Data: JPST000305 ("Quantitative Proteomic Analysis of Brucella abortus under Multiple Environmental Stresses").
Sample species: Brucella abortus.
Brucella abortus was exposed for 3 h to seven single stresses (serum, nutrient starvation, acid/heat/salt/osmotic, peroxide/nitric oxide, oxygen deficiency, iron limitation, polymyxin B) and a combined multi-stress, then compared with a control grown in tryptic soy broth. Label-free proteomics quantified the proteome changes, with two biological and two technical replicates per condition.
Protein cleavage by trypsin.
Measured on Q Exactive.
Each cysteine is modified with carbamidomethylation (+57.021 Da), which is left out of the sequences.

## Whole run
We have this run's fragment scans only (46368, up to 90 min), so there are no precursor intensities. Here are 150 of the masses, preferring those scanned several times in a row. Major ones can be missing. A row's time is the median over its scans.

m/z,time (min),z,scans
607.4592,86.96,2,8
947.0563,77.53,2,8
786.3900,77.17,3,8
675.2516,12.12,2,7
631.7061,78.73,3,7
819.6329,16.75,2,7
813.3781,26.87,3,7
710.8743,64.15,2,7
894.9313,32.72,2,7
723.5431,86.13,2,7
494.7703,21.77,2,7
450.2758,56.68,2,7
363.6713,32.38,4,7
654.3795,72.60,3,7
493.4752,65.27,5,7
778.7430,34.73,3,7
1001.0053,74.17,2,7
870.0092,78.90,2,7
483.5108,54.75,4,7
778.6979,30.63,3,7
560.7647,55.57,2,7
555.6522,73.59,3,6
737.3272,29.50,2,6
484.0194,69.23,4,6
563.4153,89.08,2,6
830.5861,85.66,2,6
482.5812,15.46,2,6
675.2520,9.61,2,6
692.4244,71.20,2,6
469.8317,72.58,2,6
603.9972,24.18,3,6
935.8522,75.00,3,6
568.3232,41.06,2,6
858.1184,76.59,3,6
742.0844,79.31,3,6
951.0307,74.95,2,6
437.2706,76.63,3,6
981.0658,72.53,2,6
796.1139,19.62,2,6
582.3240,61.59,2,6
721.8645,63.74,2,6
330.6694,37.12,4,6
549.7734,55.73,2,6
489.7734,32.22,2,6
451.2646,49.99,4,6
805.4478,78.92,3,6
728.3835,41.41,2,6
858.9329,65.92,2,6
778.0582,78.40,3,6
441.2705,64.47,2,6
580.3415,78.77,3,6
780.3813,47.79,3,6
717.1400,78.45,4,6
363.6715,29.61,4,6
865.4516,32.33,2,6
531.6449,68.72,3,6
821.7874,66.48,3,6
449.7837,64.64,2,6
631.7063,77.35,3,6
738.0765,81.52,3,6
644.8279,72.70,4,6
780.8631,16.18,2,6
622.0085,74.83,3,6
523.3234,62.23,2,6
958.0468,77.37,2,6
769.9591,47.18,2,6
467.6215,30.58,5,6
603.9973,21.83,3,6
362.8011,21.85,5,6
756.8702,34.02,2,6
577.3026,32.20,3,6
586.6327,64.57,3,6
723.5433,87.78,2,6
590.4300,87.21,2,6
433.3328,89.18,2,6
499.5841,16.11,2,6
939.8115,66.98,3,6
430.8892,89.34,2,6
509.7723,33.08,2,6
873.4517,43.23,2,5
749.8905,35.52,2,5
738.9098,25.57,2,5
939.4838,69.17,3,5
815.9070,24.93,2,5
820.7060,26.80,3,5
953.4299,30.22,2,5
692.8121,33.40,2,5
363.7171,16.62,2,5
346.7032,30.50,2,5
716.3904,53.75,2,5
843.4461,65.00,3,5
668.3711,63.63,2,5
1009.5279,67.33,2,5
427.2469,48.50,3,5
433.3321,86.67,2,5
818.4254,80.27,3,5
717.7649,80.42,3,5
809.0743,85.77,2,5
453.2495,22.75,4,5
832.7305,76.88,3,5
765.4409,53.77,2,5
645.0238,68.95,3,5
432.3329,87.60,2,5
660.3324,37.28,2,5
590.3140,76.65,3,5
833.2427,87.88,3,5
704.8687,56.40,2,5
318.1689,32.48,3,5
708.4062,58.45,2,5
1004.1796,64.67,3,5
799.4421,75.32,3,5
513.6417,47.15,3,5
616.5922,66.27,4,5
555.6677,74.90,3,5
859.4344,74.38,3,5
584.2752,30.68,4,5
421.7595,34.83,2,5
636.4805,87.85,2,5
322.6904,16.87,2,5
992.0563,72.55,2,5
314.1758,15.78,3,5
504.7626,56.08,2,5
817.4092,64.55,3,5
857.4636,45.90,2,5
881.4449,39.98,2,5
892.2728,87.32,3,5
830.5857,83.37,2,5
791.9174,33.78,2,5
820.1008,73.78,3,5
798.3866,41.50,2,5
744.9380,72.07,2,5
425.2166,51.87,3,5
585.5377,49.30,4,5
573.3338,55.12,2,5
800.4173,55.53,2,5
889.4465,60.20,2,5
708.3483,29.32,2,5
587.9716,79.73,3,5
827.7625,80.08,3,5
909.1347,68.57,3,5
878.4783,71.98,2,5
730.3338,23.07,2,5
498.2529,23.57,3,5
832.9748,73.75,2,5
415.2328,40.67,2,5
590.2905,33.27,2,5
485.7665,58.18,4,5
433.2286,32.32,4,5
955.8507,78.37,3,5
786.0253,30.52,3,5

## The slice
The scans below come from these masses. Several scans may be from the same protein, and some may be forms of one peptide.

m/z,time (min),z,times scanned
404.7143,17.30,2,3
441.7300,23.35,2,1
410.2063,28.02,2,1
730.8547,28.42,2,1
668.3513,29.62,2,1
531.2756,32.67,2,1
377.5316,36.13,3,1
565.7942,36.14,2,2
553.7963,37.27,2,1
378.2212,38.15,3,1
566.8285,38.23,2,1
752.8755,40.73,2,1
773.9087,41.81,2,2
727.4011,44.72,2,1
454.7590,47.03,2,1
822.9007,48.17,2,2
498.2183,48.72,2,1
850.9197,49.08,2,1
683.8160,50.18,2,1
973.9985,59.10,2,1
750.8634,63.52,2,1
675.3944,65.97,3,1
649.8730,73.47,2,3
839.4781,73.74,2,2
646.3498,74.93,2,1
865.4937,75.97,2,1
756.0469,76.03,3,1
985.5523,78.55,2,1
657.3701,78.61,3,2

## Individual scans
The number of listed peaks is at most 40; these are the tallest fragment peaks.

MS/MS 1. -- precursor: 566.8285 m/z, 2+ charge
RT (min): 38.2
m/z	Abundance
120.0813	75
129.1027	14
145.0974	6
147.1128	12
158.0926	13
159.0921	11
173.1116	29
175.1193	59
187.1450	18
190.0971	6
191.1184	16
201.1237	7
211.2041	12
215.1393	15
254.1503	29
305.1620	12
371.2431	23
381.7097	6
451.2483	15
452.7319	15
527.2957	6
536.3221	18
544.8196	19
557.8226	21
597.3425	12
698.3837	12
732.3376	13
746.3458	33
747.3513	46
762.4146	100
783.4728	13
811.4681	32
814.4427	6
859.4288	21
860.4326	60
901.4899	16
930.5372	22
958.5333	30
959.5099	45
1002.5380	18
Hits: {"LTRPETLFR": "99%"}
Annotation:
imm F 120.08
y1-NH3 158.09
y1 175.12
a2 187.15
b2 215.14
y2-NH3 305.16
b3 371.24
y6++ 381.71
y7-NH3++ 451.25
y4 536.32
precursor-H2O++ 557.82
b5 597.34
b6 698.38
y6 762.41
a7 783.47
b7 811.47
y7-NH3 901.49
a8 930.54
b8 958.53
y8-NH3 1002.54

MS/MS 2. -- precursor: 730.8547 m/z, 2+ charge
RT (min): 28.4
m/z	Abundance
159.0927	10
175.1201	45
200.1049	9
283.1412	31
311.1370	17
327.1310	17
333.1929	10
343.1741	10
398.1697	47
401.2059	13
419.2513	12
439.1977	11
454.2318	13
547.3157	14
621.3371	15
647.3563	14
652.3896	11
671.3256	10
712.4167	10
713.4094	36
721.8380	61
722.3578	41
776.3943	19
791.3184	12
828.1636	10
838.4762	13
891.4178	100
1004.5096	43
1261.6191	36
Hits: {"QAGAEIN(deam)ETNSGLR": "90%"}
Annotation:
y1 175.12
b2 200.10
b4-NH3 311.14
b5-H2O 439.20
y6 647.36
precursor-NH3++ 722.36
y7 776.39
y8 891.42
y9 1004.51
y12 1261.62

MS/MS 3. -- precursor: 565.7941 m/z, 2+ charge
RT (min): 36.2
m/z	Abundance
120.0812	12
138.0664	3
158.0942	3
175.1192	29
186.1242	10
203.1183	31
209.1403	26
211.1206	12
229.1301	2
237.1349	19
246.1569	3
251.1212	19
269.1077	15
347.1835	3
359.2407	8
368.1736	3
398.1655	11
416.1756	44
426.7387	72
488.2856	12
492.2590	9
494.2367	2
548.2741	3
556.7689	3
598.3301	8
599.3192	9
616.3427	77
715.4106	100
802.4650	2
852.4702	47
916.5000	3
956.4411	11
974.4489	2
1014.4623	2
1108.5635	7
Hits: {"FMHVQELAR": "99%"}
Annotation:
imm F 120.08
y1-NH3 158.09
y1 175.12
internal-HV-CO 209.14
y2-NH3 229.13
internal-HV 237.13
y2 246.16
a2 251.12
internal-MH 269.11
y3 359.24
internal-MHV 368.17
b3-H2O 398.17
b3 416.18
y7++ 426.74
y4 488.29
y8++ 492.26
internal-HVQE 494.24
y5-H2O 598.33
y5-NH3 599.32
y5 616.34
y6 715.41
y7 852.47

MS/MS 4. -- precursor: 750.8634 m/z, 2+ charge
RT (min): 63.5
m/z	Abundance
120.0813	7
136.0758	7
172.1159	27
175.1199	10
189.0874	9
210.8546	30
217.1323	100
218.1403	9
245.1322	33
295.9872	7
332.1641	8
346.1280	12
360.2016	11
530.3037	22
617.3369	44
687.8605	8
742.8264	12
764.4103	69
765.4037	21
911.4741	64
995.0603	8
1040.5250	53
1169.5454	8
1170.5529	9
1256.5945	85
Hits: {"MLSEEFFSGLGQR": "99%"}
Annotation:
imm F 120.08
y1 175.12
b2 245.13
b3 332.16
internal-SEE 346.13
y3 360.20
y5 530.30
y6 617.34
y7 764.41
y8 911.47
y9 1040.53
y10 1169.55
y10 iso1 1170.55
y11 1256.59

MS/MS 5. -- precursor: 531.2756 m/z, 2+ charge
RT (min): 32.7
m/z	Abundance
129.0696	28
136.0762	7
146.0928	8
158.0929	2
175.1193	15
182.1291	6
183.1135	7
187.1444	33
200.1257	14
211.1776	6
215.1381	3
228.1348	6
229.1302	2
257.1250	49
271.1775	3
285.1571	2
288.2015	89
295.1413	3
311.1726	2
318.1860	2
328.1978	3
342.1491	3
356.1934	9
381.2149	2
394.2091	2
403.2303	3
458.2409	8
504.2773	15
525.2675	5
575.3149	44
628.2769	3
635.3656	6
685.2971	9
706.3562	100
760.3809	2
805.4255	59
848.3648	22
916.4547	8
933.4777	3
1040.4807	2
Hits: {"GAQVMATDLR": "99%"}
Annotation:
y1-NH3 158.09
y1 175.12
internal-QV 228.13
a3 229.13
b3 257.13
y2-NH3 271.18
y2 288.20
a4 328.20
b4 356.19
y7-H2O++ 394.21
y3 403.23
y8-H2O++ 458.24
y4 504.28
y5 575.31
y6 706.36
y7 805.43
y8-NH3 916.45
y8 933.48
Further peaks fit a co-eluting peptide: TIYCGSFSK/2 at m/z 531.75, with b2 215.14, y3 381.21, y5 525.27, y6 685.30, y7 848.36

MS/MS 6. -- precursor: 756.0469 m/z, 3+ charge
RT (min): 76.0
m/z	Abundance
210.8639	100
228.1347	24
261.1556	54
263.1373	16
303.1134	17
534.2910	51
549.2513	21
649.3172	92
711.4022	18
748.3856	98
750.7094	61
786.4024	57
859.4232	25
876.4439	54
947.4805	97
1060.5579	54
Hits: {"GMNFVQMPTSLLAQVDSSVGGK": "90%"}
Annotation:
internal-VQ 228.13
y3 261.16
b3 303.11
y6 534.29
b5 549.25
y7 649.32
y8 748.39
y16-H2O++ 786.40
y9-NH3 859.42
y9 876.44
y10 947.48
y11 1060.56

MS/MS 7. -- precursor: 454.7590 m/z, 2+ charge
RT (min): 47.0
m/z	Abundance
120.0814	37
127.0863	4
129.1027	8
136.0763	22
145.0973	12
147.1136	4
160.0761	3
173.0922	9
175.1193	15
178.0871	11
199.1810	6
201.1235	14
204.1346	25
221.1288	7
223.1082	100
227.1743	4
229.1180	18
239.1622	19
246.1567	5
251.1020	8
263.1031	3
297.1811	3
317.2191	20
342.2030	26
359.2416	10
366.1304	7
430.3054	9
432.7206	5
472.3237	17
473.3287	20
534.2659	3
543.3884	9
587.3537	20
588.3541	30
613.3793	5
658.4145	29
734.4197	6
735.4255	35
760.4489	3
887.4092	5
Hits: {"SYDILIGK": "99%"}
Annotation:
y1-H2O 129.10
imm Y 136.08
y1 147.11
y2 204.13
a2 223.11
b2 251.10
y3 317.22
internal-DIL 342.20
b3 366.13
y4 430.31
y5 543.39
y6 658.41

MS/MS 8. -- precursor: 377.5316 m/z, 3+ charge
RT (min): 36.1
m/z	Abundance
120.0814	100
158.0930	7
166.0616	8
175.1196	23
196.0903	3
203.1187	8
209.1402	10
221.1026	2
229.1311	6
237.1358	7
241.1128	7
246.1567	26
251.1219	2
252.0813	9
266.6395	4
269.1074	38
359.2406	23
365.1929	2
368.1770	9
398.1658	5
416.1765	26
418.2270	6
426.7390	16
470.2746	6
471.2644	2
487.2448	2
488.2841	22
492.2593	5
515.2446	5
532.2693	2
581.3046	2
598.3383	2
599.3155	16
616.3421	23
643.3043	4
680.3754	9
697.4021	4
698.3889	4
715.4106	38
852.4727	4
The same neutral mass as scan 3, at another charge and at about the same time. Shared peaks include that scan's y2, y3, y4, y5, y6, y7, y7++ and y8++.
Hits: {"FMHVQELAR": "99%"}
Annotation:
imm F 120.08
y1-NH3 158.09
y1 175.12
internal-HV-CO 209.14
y2-NH3 229.13
internal-HV 237.14
internal-MH-CO 241.11
y2 246.16
a2 251.12
internal-MH 269.11
y3 359.24
internal-HVQ 365.19
internal-MHV 368.18
b3-H2O 398.17
b3 416.18
y7-NH3++ 418.23
y7++ 426.74
y4-H2O 470.27
y4 488.28
y8++ 492.26
b4 515.24
y5-H2O 598.34
y5-NH3 599.32
y5 616.34
b5 643.30
y6-H2O 697.40
y6-NH3 698.39
y6 715.41
y7 852.47

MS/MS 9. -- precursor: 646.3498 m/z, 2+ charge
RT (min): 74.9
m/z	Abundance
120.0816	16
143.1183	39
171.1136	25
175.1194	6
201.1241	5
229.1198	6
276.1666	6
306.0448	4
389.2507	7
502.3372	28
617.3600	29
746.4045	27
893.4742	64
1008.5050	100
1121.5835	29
Hits: {"GLLDFEDLITR": "99%"}
Annotation:
imm F 120.08
a2 143.12
b2 171.11
y1 175.12
internal-LD-CO 201.12
internal-LD 229.12
y2 276.17
y3 389.25
y4 502.34
y5 617.36
y6 746.40
y7 893.47
y8 1008.51
y9 1121.58

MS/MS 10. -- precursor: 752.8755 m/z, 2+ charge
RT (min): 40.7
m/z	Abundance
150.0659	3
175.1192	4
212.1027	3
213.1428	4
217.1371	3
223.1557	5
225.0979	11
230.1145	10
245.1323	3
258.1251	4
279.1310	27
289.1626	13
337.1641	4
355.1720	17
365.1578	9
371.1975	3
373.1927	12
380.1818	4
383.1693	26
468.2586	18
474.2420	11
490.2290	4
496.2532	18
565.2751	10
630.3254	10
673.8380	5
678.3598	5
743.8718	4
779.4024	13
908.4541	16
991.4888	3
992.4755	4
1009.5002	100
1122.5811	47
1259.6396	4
Hits: {"GTSHITETIFENR": "99%"}
Annotation:
y1 175.12
internal-SH 225.10
y2 289.16
a4 355.17
b4-H2O 365.16
b4 383.17
a5 468.26
b5 496.25
y4 565.28
y10++ 630.33
y11++ 673.84
y5 678.36
precursor-H2O++ 743.87
y6 779.40
y7 908.45
y8-H2O 991.49
y8-NH3 992.48
y8 1009.50
y9 1122.58
y10 1259.64

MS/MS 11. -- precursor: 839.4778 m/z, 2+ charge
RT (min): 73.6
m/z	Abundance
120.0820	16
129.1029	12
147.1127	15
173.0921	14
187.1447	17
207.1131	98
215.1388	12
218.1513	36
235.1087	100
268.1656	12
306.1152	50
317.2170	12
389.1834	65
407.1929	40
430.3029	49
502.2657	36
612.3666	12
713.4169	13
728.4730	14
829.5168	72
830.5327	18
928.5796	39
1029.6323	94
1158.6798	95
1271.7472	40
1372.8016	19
Hits: {"SFATLETVTNAILVAK": "99%"}
Annotation:
imm F 120.08
y1-H2O 129.10
y1 147.11
internal-AT 173.09
internal-TL-CO 187.14
a2 207.11
internal-TL 215.14
y2 218.15
b2 235.11
y3 317.22
b4-H2O 389.18
b4 407.19
y4 430.30
b5-H2O 502.27
y14-H2O++ 713.42
y7 728.47
y8 829.52
y9 928.58
y10 1029.63
y11 1158.68
y12 1271.75
y13 1372.80

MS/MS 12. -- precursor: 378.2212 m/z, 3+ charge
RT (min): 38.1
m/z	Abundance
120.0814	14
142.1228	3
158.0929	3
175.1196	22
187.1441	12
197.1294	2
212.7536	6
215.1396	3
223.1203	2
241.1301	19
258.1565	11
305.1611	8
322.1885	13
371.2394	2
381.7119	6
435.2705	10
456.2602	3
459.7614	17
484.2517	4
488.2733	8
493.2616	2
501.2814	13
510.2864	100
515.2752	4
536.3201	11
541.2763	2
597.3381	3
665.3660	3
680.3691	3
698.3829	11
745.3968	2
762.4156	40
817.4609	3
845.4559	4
Same neutral mass as scan 1, in a different charge state and at about the same time. Shared peaks include that scan's b2, b3, b5, b6, y1, y4, y6 and y6++.
Hits: {"LTRPETLFR": "99%"}
Annotation:
imm F 120.08
y1-NH3 158.09
y1 175.12
a2 187.14
b2-H2O 197.13
b2 215.14
internal-TR 258.16
y2-NH3 305.16
y2 322.19
b3 371.24
y6++ 381.71
y3 435.27
y7++ 459.76
internal-TRPE 484.25
y8-H2O++ 501.28
y8++ 510.29
y4 536.32
b5 597.34
y5 665.37
b6-H2O 680.37
b6 698.38
y6-NH3 745.40
y6 762.42

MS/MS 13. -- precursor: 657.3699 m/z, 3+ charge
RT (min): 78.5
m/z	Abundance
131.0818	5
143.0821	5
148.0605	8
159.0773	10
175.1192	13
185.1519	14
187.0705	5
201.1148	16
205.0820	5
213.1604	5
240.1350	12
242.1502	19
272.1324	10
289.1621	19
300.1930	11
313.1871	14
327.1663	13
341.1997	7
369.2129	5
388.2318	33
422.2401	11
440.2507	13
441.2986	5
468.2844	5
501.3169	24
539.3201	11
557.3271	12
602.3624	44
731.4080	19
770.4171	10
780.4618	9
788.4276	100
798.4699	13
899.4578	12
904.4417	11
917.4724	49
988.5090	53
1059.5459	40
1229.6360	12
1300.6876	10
Hits: {"ASVSLVIAGLAAEGETIVNR": "99%"}
Annotation:
a2 131.08
internal-AA 143.08
b2 159.08
y1 175.12
internal-EG 187.07
internal-LV 213.16
b3-H2O 240.14
internal-IAG 242.15
y2-NH3 272.13
y2 289.16
internal-VSL 300.19
internal-AGLA 313.19
b4-H2O 327.17
y3 388.23
b5-H2O 440.25
y4 501.32
b6-H2O 539.32
b6 557.33
y5 602.36
y6 731.41
y7-H2O 770.42
b9-H2O 780.46
y7 788.43
b9 798.47
y8-H2O 899.46
y8 917.47
y9 988.51
y10 1059.55
y12 1229.64
y13 1300.69

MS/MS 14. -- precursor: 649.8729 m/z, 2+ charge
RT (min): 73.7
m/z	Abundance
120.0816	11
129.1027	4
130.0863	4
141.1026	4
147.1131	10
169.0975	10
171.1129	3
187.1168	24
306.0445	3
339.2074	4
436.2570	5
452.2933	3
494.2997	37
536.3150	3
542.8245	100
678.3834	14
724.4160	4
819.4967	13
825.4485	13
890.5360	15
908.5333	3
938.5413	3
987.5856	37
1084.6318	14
Hits: {"DVPPAAVLEFLK": "99%"}
Annotation:
imm F 120.08
y1-H2O 129.10
y1-NH3 130.09
internal-PA-CO 141.10
y1 147.11
internal-PA 169.10
internal-AV 171.11
internal-PPAAV 436.26
y9++ 494.30
y4 536.32
y10++ 542.82
y7 819.50
y8 890.54
y9 987.59
y10 1084.63

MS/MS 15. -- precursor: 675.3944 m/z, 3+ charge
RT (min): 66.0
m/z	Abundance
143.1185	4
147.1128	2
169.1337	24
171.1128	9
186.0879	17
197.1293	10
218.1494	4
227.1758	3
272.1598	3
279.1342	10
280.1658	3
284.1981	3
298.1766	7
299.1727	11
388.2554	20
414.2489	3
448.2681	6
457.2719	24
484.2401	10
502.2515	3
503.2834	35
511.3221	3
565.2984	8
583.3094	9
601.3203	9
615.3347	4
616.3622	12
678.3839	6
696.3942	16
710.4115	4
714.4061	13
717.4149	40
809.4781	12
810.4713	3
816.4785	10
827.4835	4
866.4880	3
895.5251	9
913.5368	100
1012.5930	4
Hits: no peptide assigned

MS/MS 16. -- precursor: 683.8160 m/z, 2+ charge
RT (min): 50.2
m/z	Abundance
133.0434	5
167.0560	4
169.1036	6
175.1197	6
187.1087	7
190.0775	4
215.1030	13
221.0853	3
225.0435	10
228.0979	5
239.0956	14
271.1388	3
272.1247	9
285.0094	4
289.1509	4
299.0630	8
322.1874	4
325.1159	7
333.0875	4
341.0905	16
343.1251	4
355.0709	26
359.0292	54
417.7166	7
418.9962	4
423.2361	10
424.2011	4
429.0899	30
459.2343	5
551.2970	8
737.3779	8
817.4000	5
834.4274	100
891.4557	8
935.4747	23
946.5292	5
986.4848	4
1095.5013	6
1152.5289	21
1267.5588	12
Hits: {"VDGCTPWQTFR": "99%"}
Annotation:
imm C(cam) 133.04
y1 175.12
a2 187.11
b2 215.10
b3 272.12
y2 322.19
internal-DGC 333.09
y6++ 417.72
y3 423.24
y7-H2O++ 459.23
y4 551.30
y5 737.38
y6-NH3 817.40
y6 834.43
y7 935.47
y8 1095.50
y9 1152.53
y10 1267.56

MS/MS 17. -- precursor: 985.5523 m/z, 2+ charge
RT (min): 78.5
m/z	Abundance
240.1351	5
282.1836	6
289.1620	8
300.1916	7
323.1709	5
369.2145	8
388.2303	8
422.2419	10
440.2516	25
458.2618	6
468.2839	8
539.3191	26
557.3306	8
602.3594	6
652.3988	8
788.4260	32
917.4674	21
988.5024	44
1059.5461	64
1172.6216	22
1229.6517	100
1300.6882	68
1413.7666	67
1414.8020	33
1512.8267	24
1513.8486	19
Same neutral mass as scan 13, at another charge and at about the same time. The peaks in common include that scan's y3, y5, y7, y8, y9, y10, y12 and y13.
Hits: {"ASVSLVIAGLAAEGETIVNR": "99%"}
Annotation:
b3-H2O 240.14
internal-VSL-H2O 282.18
y2 289.16
internal-VSL 300.19
y3 388.23
b5-H2O 440.25
b5 458.26
b6-H2O 539.32
b6 557.33
y5 602.36
b7-H2O 652.40
y7 788.43
y8 917.47
y9 988.50
y10 1059.55
y11 1172.62
y12 1229.65
y13 1300.69
y14 1413.77
y15 1512.83

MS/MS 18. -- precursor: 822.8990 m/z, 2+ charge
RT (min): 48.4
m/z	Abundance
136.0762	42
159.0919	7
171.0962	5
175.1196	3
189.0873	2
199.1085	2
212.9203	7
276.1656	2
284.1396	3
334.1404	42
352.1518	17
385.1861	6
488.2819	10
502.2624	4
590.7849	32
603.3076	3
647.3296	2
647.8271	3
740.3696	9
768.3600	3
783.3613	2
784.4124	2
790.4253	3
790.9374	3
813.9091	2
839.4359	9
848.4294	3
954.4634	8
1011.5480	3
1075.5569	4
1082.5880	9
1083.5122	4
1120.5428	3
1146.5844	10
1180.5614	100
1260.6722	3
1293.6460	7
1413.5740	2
Hits: {"STYLPEDVHDALER": "99%"}
Annotation:
imm Y 136.08
y1 175.12
b2 189.09
b3-H2O 334.14
b3 352.15
y4 488.28
y10++ 590.78
y5 603.31
y11++ 647.33
y11++ iso1 647.83
y6 740.37
y7 839.44
y8 954.46
y9 1083.51
y10 1180.56
y11 1293.65

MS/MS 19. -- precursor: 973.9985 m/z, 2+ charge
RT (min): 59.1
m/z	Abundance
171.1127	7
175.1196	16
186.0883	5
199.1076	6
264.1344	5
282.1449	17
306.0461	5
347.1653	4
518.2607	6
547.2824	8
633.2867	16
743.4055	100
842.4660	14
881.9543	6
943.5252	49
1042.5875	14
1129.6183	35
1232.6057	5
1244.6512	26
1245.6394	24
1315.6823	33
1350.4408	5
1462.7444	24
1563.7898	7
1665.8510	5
Hits: {"NAPTTFADSVTVPVSLGDR": "99%"}
Annotation:
internal-LG 171.11
y1 175.12
b2 186.09
internal-PT 199.11
y3 347.17
internal-PTTFA 518.26
y5 547.28
internal-PTTFAD 633.29
y7 743.41
y8 842.47
y9 943.53
y10 1042.59
y11 1129.62
y12 1244.65
y13 1315.68
y14 1462.74
y15 1563.79

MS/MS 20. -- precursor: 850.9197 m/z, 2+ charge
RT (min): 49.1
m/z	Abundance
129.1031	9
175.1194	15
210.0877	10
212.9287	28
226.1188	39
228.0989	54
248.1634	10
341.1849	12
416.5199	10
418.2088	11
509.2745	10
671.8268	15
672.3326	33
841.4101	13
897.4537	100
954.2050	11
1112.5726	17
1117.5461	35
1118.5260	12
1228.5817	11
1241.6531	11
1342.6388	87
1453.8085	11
Hits: {"ASSLPQGYPQYFASGK": "90%"}
Annotation:
y1-H2O 129.10
internal-PQ 226.12
b3-H2O 228.10
b4-H2O 341.18
y5 509.27
y12++ 671.83
y6 672.33
y8 897.45
y10 1117.55
y11-NH3 1228.58
y12 1342.64

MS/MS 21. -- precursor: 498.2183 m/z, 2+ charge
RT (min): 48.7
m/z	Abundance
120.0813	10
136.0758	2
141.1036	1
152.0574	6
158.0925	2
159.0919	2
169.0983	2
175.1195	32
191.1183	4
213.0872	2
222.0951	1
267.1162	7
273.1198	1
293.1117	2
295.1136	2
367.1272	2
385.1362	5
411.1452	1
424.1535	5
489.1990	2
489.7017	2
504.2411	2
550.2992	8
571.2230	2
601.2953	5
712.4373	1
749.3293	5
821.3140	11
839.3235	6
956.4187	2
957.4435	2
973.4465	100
Hits: no peptide assigned

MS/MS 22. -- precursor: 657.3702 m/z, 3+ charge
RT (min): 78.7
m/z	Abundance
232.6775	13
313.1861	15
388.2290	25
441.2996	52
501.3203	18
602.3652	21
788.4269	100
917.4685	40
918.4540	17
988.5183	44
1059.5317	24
The same precursor as scan 13 and at about the same time. Recurring here: scan 13's y3, y4, y5, y7, y8, y9 and y10.
Hits: {"ASVSLVIAGLAAEGETIVNR": "90%"}
Annotation:
internal-AGLA 313.19
y3 388.23
y4 501.32
y5 602.37
y7 788.43
y8 917.47
y9 988.52
y10 1059.53

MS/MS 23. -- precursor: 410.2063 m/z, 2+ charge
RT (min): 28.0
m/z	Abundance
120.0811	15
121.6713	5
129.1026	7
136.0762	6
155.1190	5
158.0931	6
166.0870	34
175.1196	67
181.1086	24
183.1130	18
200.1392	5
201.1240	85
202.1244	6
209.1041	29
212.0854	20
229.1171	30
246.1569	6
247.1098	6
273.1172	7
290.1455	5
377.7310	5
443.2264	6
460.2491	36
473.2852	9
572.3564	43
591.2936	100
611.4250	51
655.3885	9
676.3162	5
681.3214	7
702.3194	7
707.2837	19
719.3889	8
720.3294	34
Hits: {"VEMGLDR": "99%"}
Annotation:
y1-NH3 158.09
y1 175.12
a2 201.12
b2 229.12
y2-NH3 273.12
y2 290.15
y4-NH3 443.23
y4 460.25
y5 591.29
y6-H2O 702.32
y6 720.33

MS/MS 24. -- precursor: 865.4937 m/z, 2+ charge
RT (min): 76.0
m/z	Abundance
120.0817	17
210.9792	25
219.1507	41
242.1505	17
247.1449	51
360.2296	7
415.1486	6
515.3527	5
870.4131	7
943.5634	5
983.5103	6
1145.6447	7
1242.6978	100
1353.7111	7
Hits: {"FVLQPSDDLSLAALLK": "90%"}
Annotation:
imm F 120.08
a2 219.15
internal-LQ 242.15
b2 247.14
b3 360.23
internal-PSDD 415.15
y5 515.35
y11 1145.64
y12 1242.70

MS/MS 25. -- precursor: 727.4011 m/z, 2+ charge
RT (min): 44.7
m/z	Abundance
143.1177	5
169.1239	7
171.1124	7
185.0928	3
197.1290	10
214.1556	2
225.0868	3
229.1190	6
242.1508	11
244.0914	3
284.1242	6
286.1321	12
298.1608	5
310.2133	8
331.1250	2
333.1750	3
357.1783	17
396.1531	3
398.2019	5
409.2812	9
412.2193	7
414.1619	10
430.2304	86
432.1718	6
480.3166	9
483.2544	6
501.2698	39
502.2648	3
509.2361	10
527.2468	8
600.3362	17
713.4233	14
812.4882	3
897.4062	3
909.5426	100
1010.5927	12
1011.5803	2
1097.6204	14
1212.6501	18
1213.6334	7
Hits: {"AGIDSTPVIVAPGEK": "99%"}
Annotation:
internal-GI-CO 143.12
internal-GI 171.11
internal-PV 197.13
a3 214.16
internal-ID 229.12
b3 242.15
internal-PGE 284.12
internal-PVI 310.21
y3 333.18
b4 357.18
internal-PVIV 409.28
y4-H2O 412.22
y4 430.23
internal-PVIVA 480.32
y5-H2O 483.25
y5 501.27
b6-H2O 527.25
y6 600.34
y7 713.42
y8 812.49
y9 909.54
y10 1010.59
y11 1097.62
y12 1212.65

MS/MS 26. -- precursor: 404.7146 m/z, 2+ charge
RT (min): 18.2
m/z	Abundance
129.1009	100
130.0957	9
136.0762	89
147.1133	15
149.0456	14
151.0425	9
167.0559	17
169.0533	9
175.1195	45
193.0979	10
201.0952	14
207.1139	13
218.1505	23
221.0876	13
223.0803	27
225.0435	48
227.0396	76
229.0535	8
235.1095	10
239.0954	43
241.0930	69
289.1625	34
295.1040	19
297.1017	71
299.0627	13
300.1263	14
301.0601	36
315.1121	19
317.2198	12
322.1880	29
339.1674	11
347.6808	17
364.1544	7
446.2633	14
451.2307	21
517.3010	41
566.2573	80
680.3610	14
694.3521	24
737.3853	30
Hits: {"AGYAEVAK": "99%"}
Annotation:
imm Y 136.08
y1 147.11
y2 218.15
y3 317.22
internal-YAE 364.15
y4 446.26
y5 517.30
y6 680.36
y7 737.39

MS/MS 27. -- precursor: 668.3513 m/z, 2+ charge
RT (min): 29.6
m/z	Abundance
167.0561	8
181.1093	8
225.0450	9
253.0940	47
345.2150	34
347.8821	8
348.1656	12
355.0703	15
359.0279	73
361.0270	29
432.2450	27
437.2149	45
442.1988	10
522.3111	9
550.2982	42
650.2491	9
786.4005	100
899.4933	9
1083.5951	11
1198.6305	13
Hits: {"HDLAIPQESPTK": "99%"}
Annotation:
b2 253.09
y3 345.22
b3-H2O 348.17
y4 432.25
b4 437.21
b5 550.30
y7 786.40
y8 899.49
y10 1083.60
y11 1198.63

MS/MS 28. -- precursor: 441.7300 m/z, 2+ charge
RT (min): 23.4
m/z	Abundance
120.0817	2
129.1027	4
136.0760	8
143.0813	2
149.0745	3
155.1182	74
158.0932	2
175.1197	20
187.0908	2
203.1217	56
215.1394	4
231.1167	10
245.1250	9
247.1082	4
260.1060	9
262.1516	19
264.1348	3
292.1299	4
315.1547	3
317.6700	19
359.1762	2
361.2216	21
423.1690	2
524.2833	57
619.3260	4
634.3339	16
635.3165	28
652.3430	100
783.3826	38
Hits: {"VMQYVSR": "99%"}
Annotation:
imm Y 136.08
y1-NH3 158.09
y1 175.12
a2 203.12
b2 231.12
y2-NH3 245.13
internal-MQ 260.11
y2 262.15
internal-QY-CO 264.13
internal-QY 292.13
y5-H2O++ 317.67
b3 359.18
y3 361.22
internal-MQY 423.17
y4 524.28
y5-H2O 634.33
y5-NH3 635.32
y5 652.34
y6 783.38

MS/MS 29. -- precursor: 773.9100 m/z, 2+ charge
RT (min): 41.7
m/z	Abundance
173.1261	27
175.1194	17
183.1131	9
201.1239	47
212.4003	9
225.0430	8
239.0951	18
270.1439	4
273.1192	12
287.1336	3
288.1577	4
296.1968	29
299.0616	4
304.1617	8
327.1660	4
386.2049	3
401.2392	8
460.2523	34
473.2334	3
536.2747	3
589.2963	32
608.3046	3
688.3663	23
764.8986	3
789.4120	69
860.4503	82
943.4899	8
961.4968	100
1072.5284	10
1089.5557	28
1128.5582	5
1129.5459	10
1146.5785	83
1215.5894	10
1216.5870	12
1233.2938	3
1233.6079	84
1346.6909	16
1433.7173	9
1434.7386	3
Hits: {"ISLSGQTATVEGVER": "99%"}
Annotation:
a2 173.13
y1 175.12
b2-H2O 183.11
b2 201.12
internal-SLS-H2O 270.14
internal-SGQ 273.12
y2-NH3 287.13
internal-SLS 288.16
b3-H2O 296.20
y2 304.16
y3-NH3 386.20
b4 401.24
y4 460.25
y10-H2O++ 536.27
y5 589.30
y12-H2O++ 608.30
y6 688.37
precursor-H2O++ 764.90
y7 789.41
y8 860.45
y9-H2O 943.49
y9 961.50
y10-NH3 1072.53
y10 1089.56
y11-H2O 1128.56
y11-NH3 1129.55
y11 1146.58
y12-H2O 1215.59
y12-NH3 1216.59
y12 1233.61
y13 1346.69
y14 1433.72

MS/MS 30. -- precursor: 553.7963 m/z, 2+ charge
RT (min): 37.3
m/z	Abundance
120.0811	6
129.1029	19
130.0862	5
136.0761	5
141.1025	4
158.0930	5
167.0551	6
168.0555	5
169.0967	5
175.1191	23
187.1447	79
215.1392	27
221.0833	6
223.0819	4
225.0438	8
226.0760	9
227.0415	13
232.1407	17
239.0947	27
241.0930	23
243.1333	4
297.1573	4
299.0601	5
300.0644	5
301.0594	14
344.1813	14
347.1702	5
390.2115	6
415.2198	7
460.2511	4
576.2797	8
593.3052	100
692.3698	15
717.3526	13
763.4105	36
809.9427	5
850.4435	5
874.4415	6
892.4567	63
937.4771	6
Hits: {"TLEAVPSAYR": "99%"}
Annotation:
imm Y 136.08
y1-NH3 158.09
y1 175.12
a2 187.14
b2 215.14
internal-LE 243.13
y5++ 297.16
b3 344.18
b4 415.22
y5-NH3 576.28
y5 593.31
y6 692.37
y7 763.41
y8-H2O 874.44
y8 892.46

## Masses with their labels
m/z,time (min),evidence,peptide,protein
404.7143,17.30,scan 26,AGYAEVAK,aroB
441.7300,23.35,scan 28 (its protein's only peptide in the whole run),VMQYVSR,YjiS-like domain-containing protein (Q578F6) (rests on one peptide)
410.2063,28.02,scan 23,VEMGLDR,DNA 3'-5' helicase (Q57AF7)
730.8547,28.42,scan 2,QAGAEIN(deam)ETNSGLR,murA
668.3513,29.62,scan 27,HDLAIPQESPTK,"Hypothetical glutamate-1-semialdehyde 2,1-aminomutase (Q576L1)"
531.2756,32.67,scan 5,GAQVMATDLR,murA
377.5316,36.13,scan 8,FMHVQELAR,murA
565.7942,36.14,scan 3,FMHVQELAR,murA
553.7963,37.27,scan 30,TLEAVPSAYR,DNA 3'-5' helicase (Q57AF7)
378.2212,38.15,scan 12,LTRPETLFR,"Sugar ABC transporter, permease protein (Q57FE6)"
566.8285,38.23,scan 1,LTRPETLFR,"Sugar ABC transporter, permease protein (Q57FE6)"
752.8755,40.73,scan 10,GTSHITETIFENR,murA
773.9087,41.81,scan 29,ISLSGQTATVEGVER,murA
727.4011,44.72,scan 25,AGIDSTPVIVAPGEK,aroB
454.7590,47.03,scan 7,SYDILIGK,aroB
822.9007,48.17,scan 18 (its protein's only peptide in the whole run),STYLPEDVHDALER,Uncharacterized protein (Q57FV2) (rests on one peptide)
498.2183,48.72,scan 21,no label,-
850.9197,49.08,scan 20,ASSLPQGYPQYFASGK,"Hypothetical glutamate-1-semialdehyde 2,1-aminomutase (Q576L1)"
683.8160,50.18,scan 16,VDGCTPWQTFR,"Sugar ABC transporter, permease protein (Q57FE6)"
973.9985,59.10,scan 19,NAPTTFADSVTVPVSLGDR,aroB
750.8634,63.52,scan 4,MLSEEFFSGLGQR,DNA 3'-5' helicase (Q57AF7)
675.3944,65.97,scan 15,no label,-
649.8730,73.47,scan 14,DVPPAAVLEFLK,aroB
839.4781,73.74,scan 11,SFATLETVTNAILVAK,aroB
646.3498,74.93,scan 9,GLLDFEDLITR,DNA 3'-5' helicase (Q57AF7)
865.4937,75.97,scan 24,FVLQPSDDLSLAALLK,DNA 3'-5' helicase (Q57AF7)
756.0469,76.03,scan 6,GMNFVQMPTSLLAQVDSSVGGK,aroB
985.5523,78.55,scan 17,ASVSLVIAGLAAEGETIVNR,murA
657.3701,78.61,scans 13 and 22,ASVSLVIAGLAAEGETIVNR,murA

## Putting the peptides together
- Scans 1, 12 and 16: 2 peptides of Sugar ABC transporter, permease protein (BruAb1_0231, Q57FE6). These scans cover residues 50-58 and 203-213 of its 307 residues.
- Scans 2, 3, 5, 8, 10, 13, 17, 22 and 29: 6 peptides of UDP-N-acetylglucosamine 1-carboxyvinyltransferase (murA, Q57F97). These scans cover residues 279-292, 330-351, 356-370 and 373-402 of its 429 residues.
- Scans 4, 9, 23, 24 and 30: 5 peptides of DNA 3'-5' helicase (BruAb1_2078, Q57AF7). These scans cover residues 332-338, 370-380, 423-435, 638-653 and 1105-1114 of its 1180 residues.
- Scans 6, 7, 11, 14, 19, 25 and 26: 7 peptides of 3-dehydroquinate synthase (aroB, Q57AM9). These scans cover residues 2-28, 70-84, 87-102, 131-152, 190-197 and 361-372 of its 378 residues.
- Scans 20 and 27: 2 peptides of Hypothetical glutamate-1-semialdehyde 2,1-aminomutase (BruAb2_1047, Q576L1). These scans cover residues 23-38 and 194-205 of its 401 residues.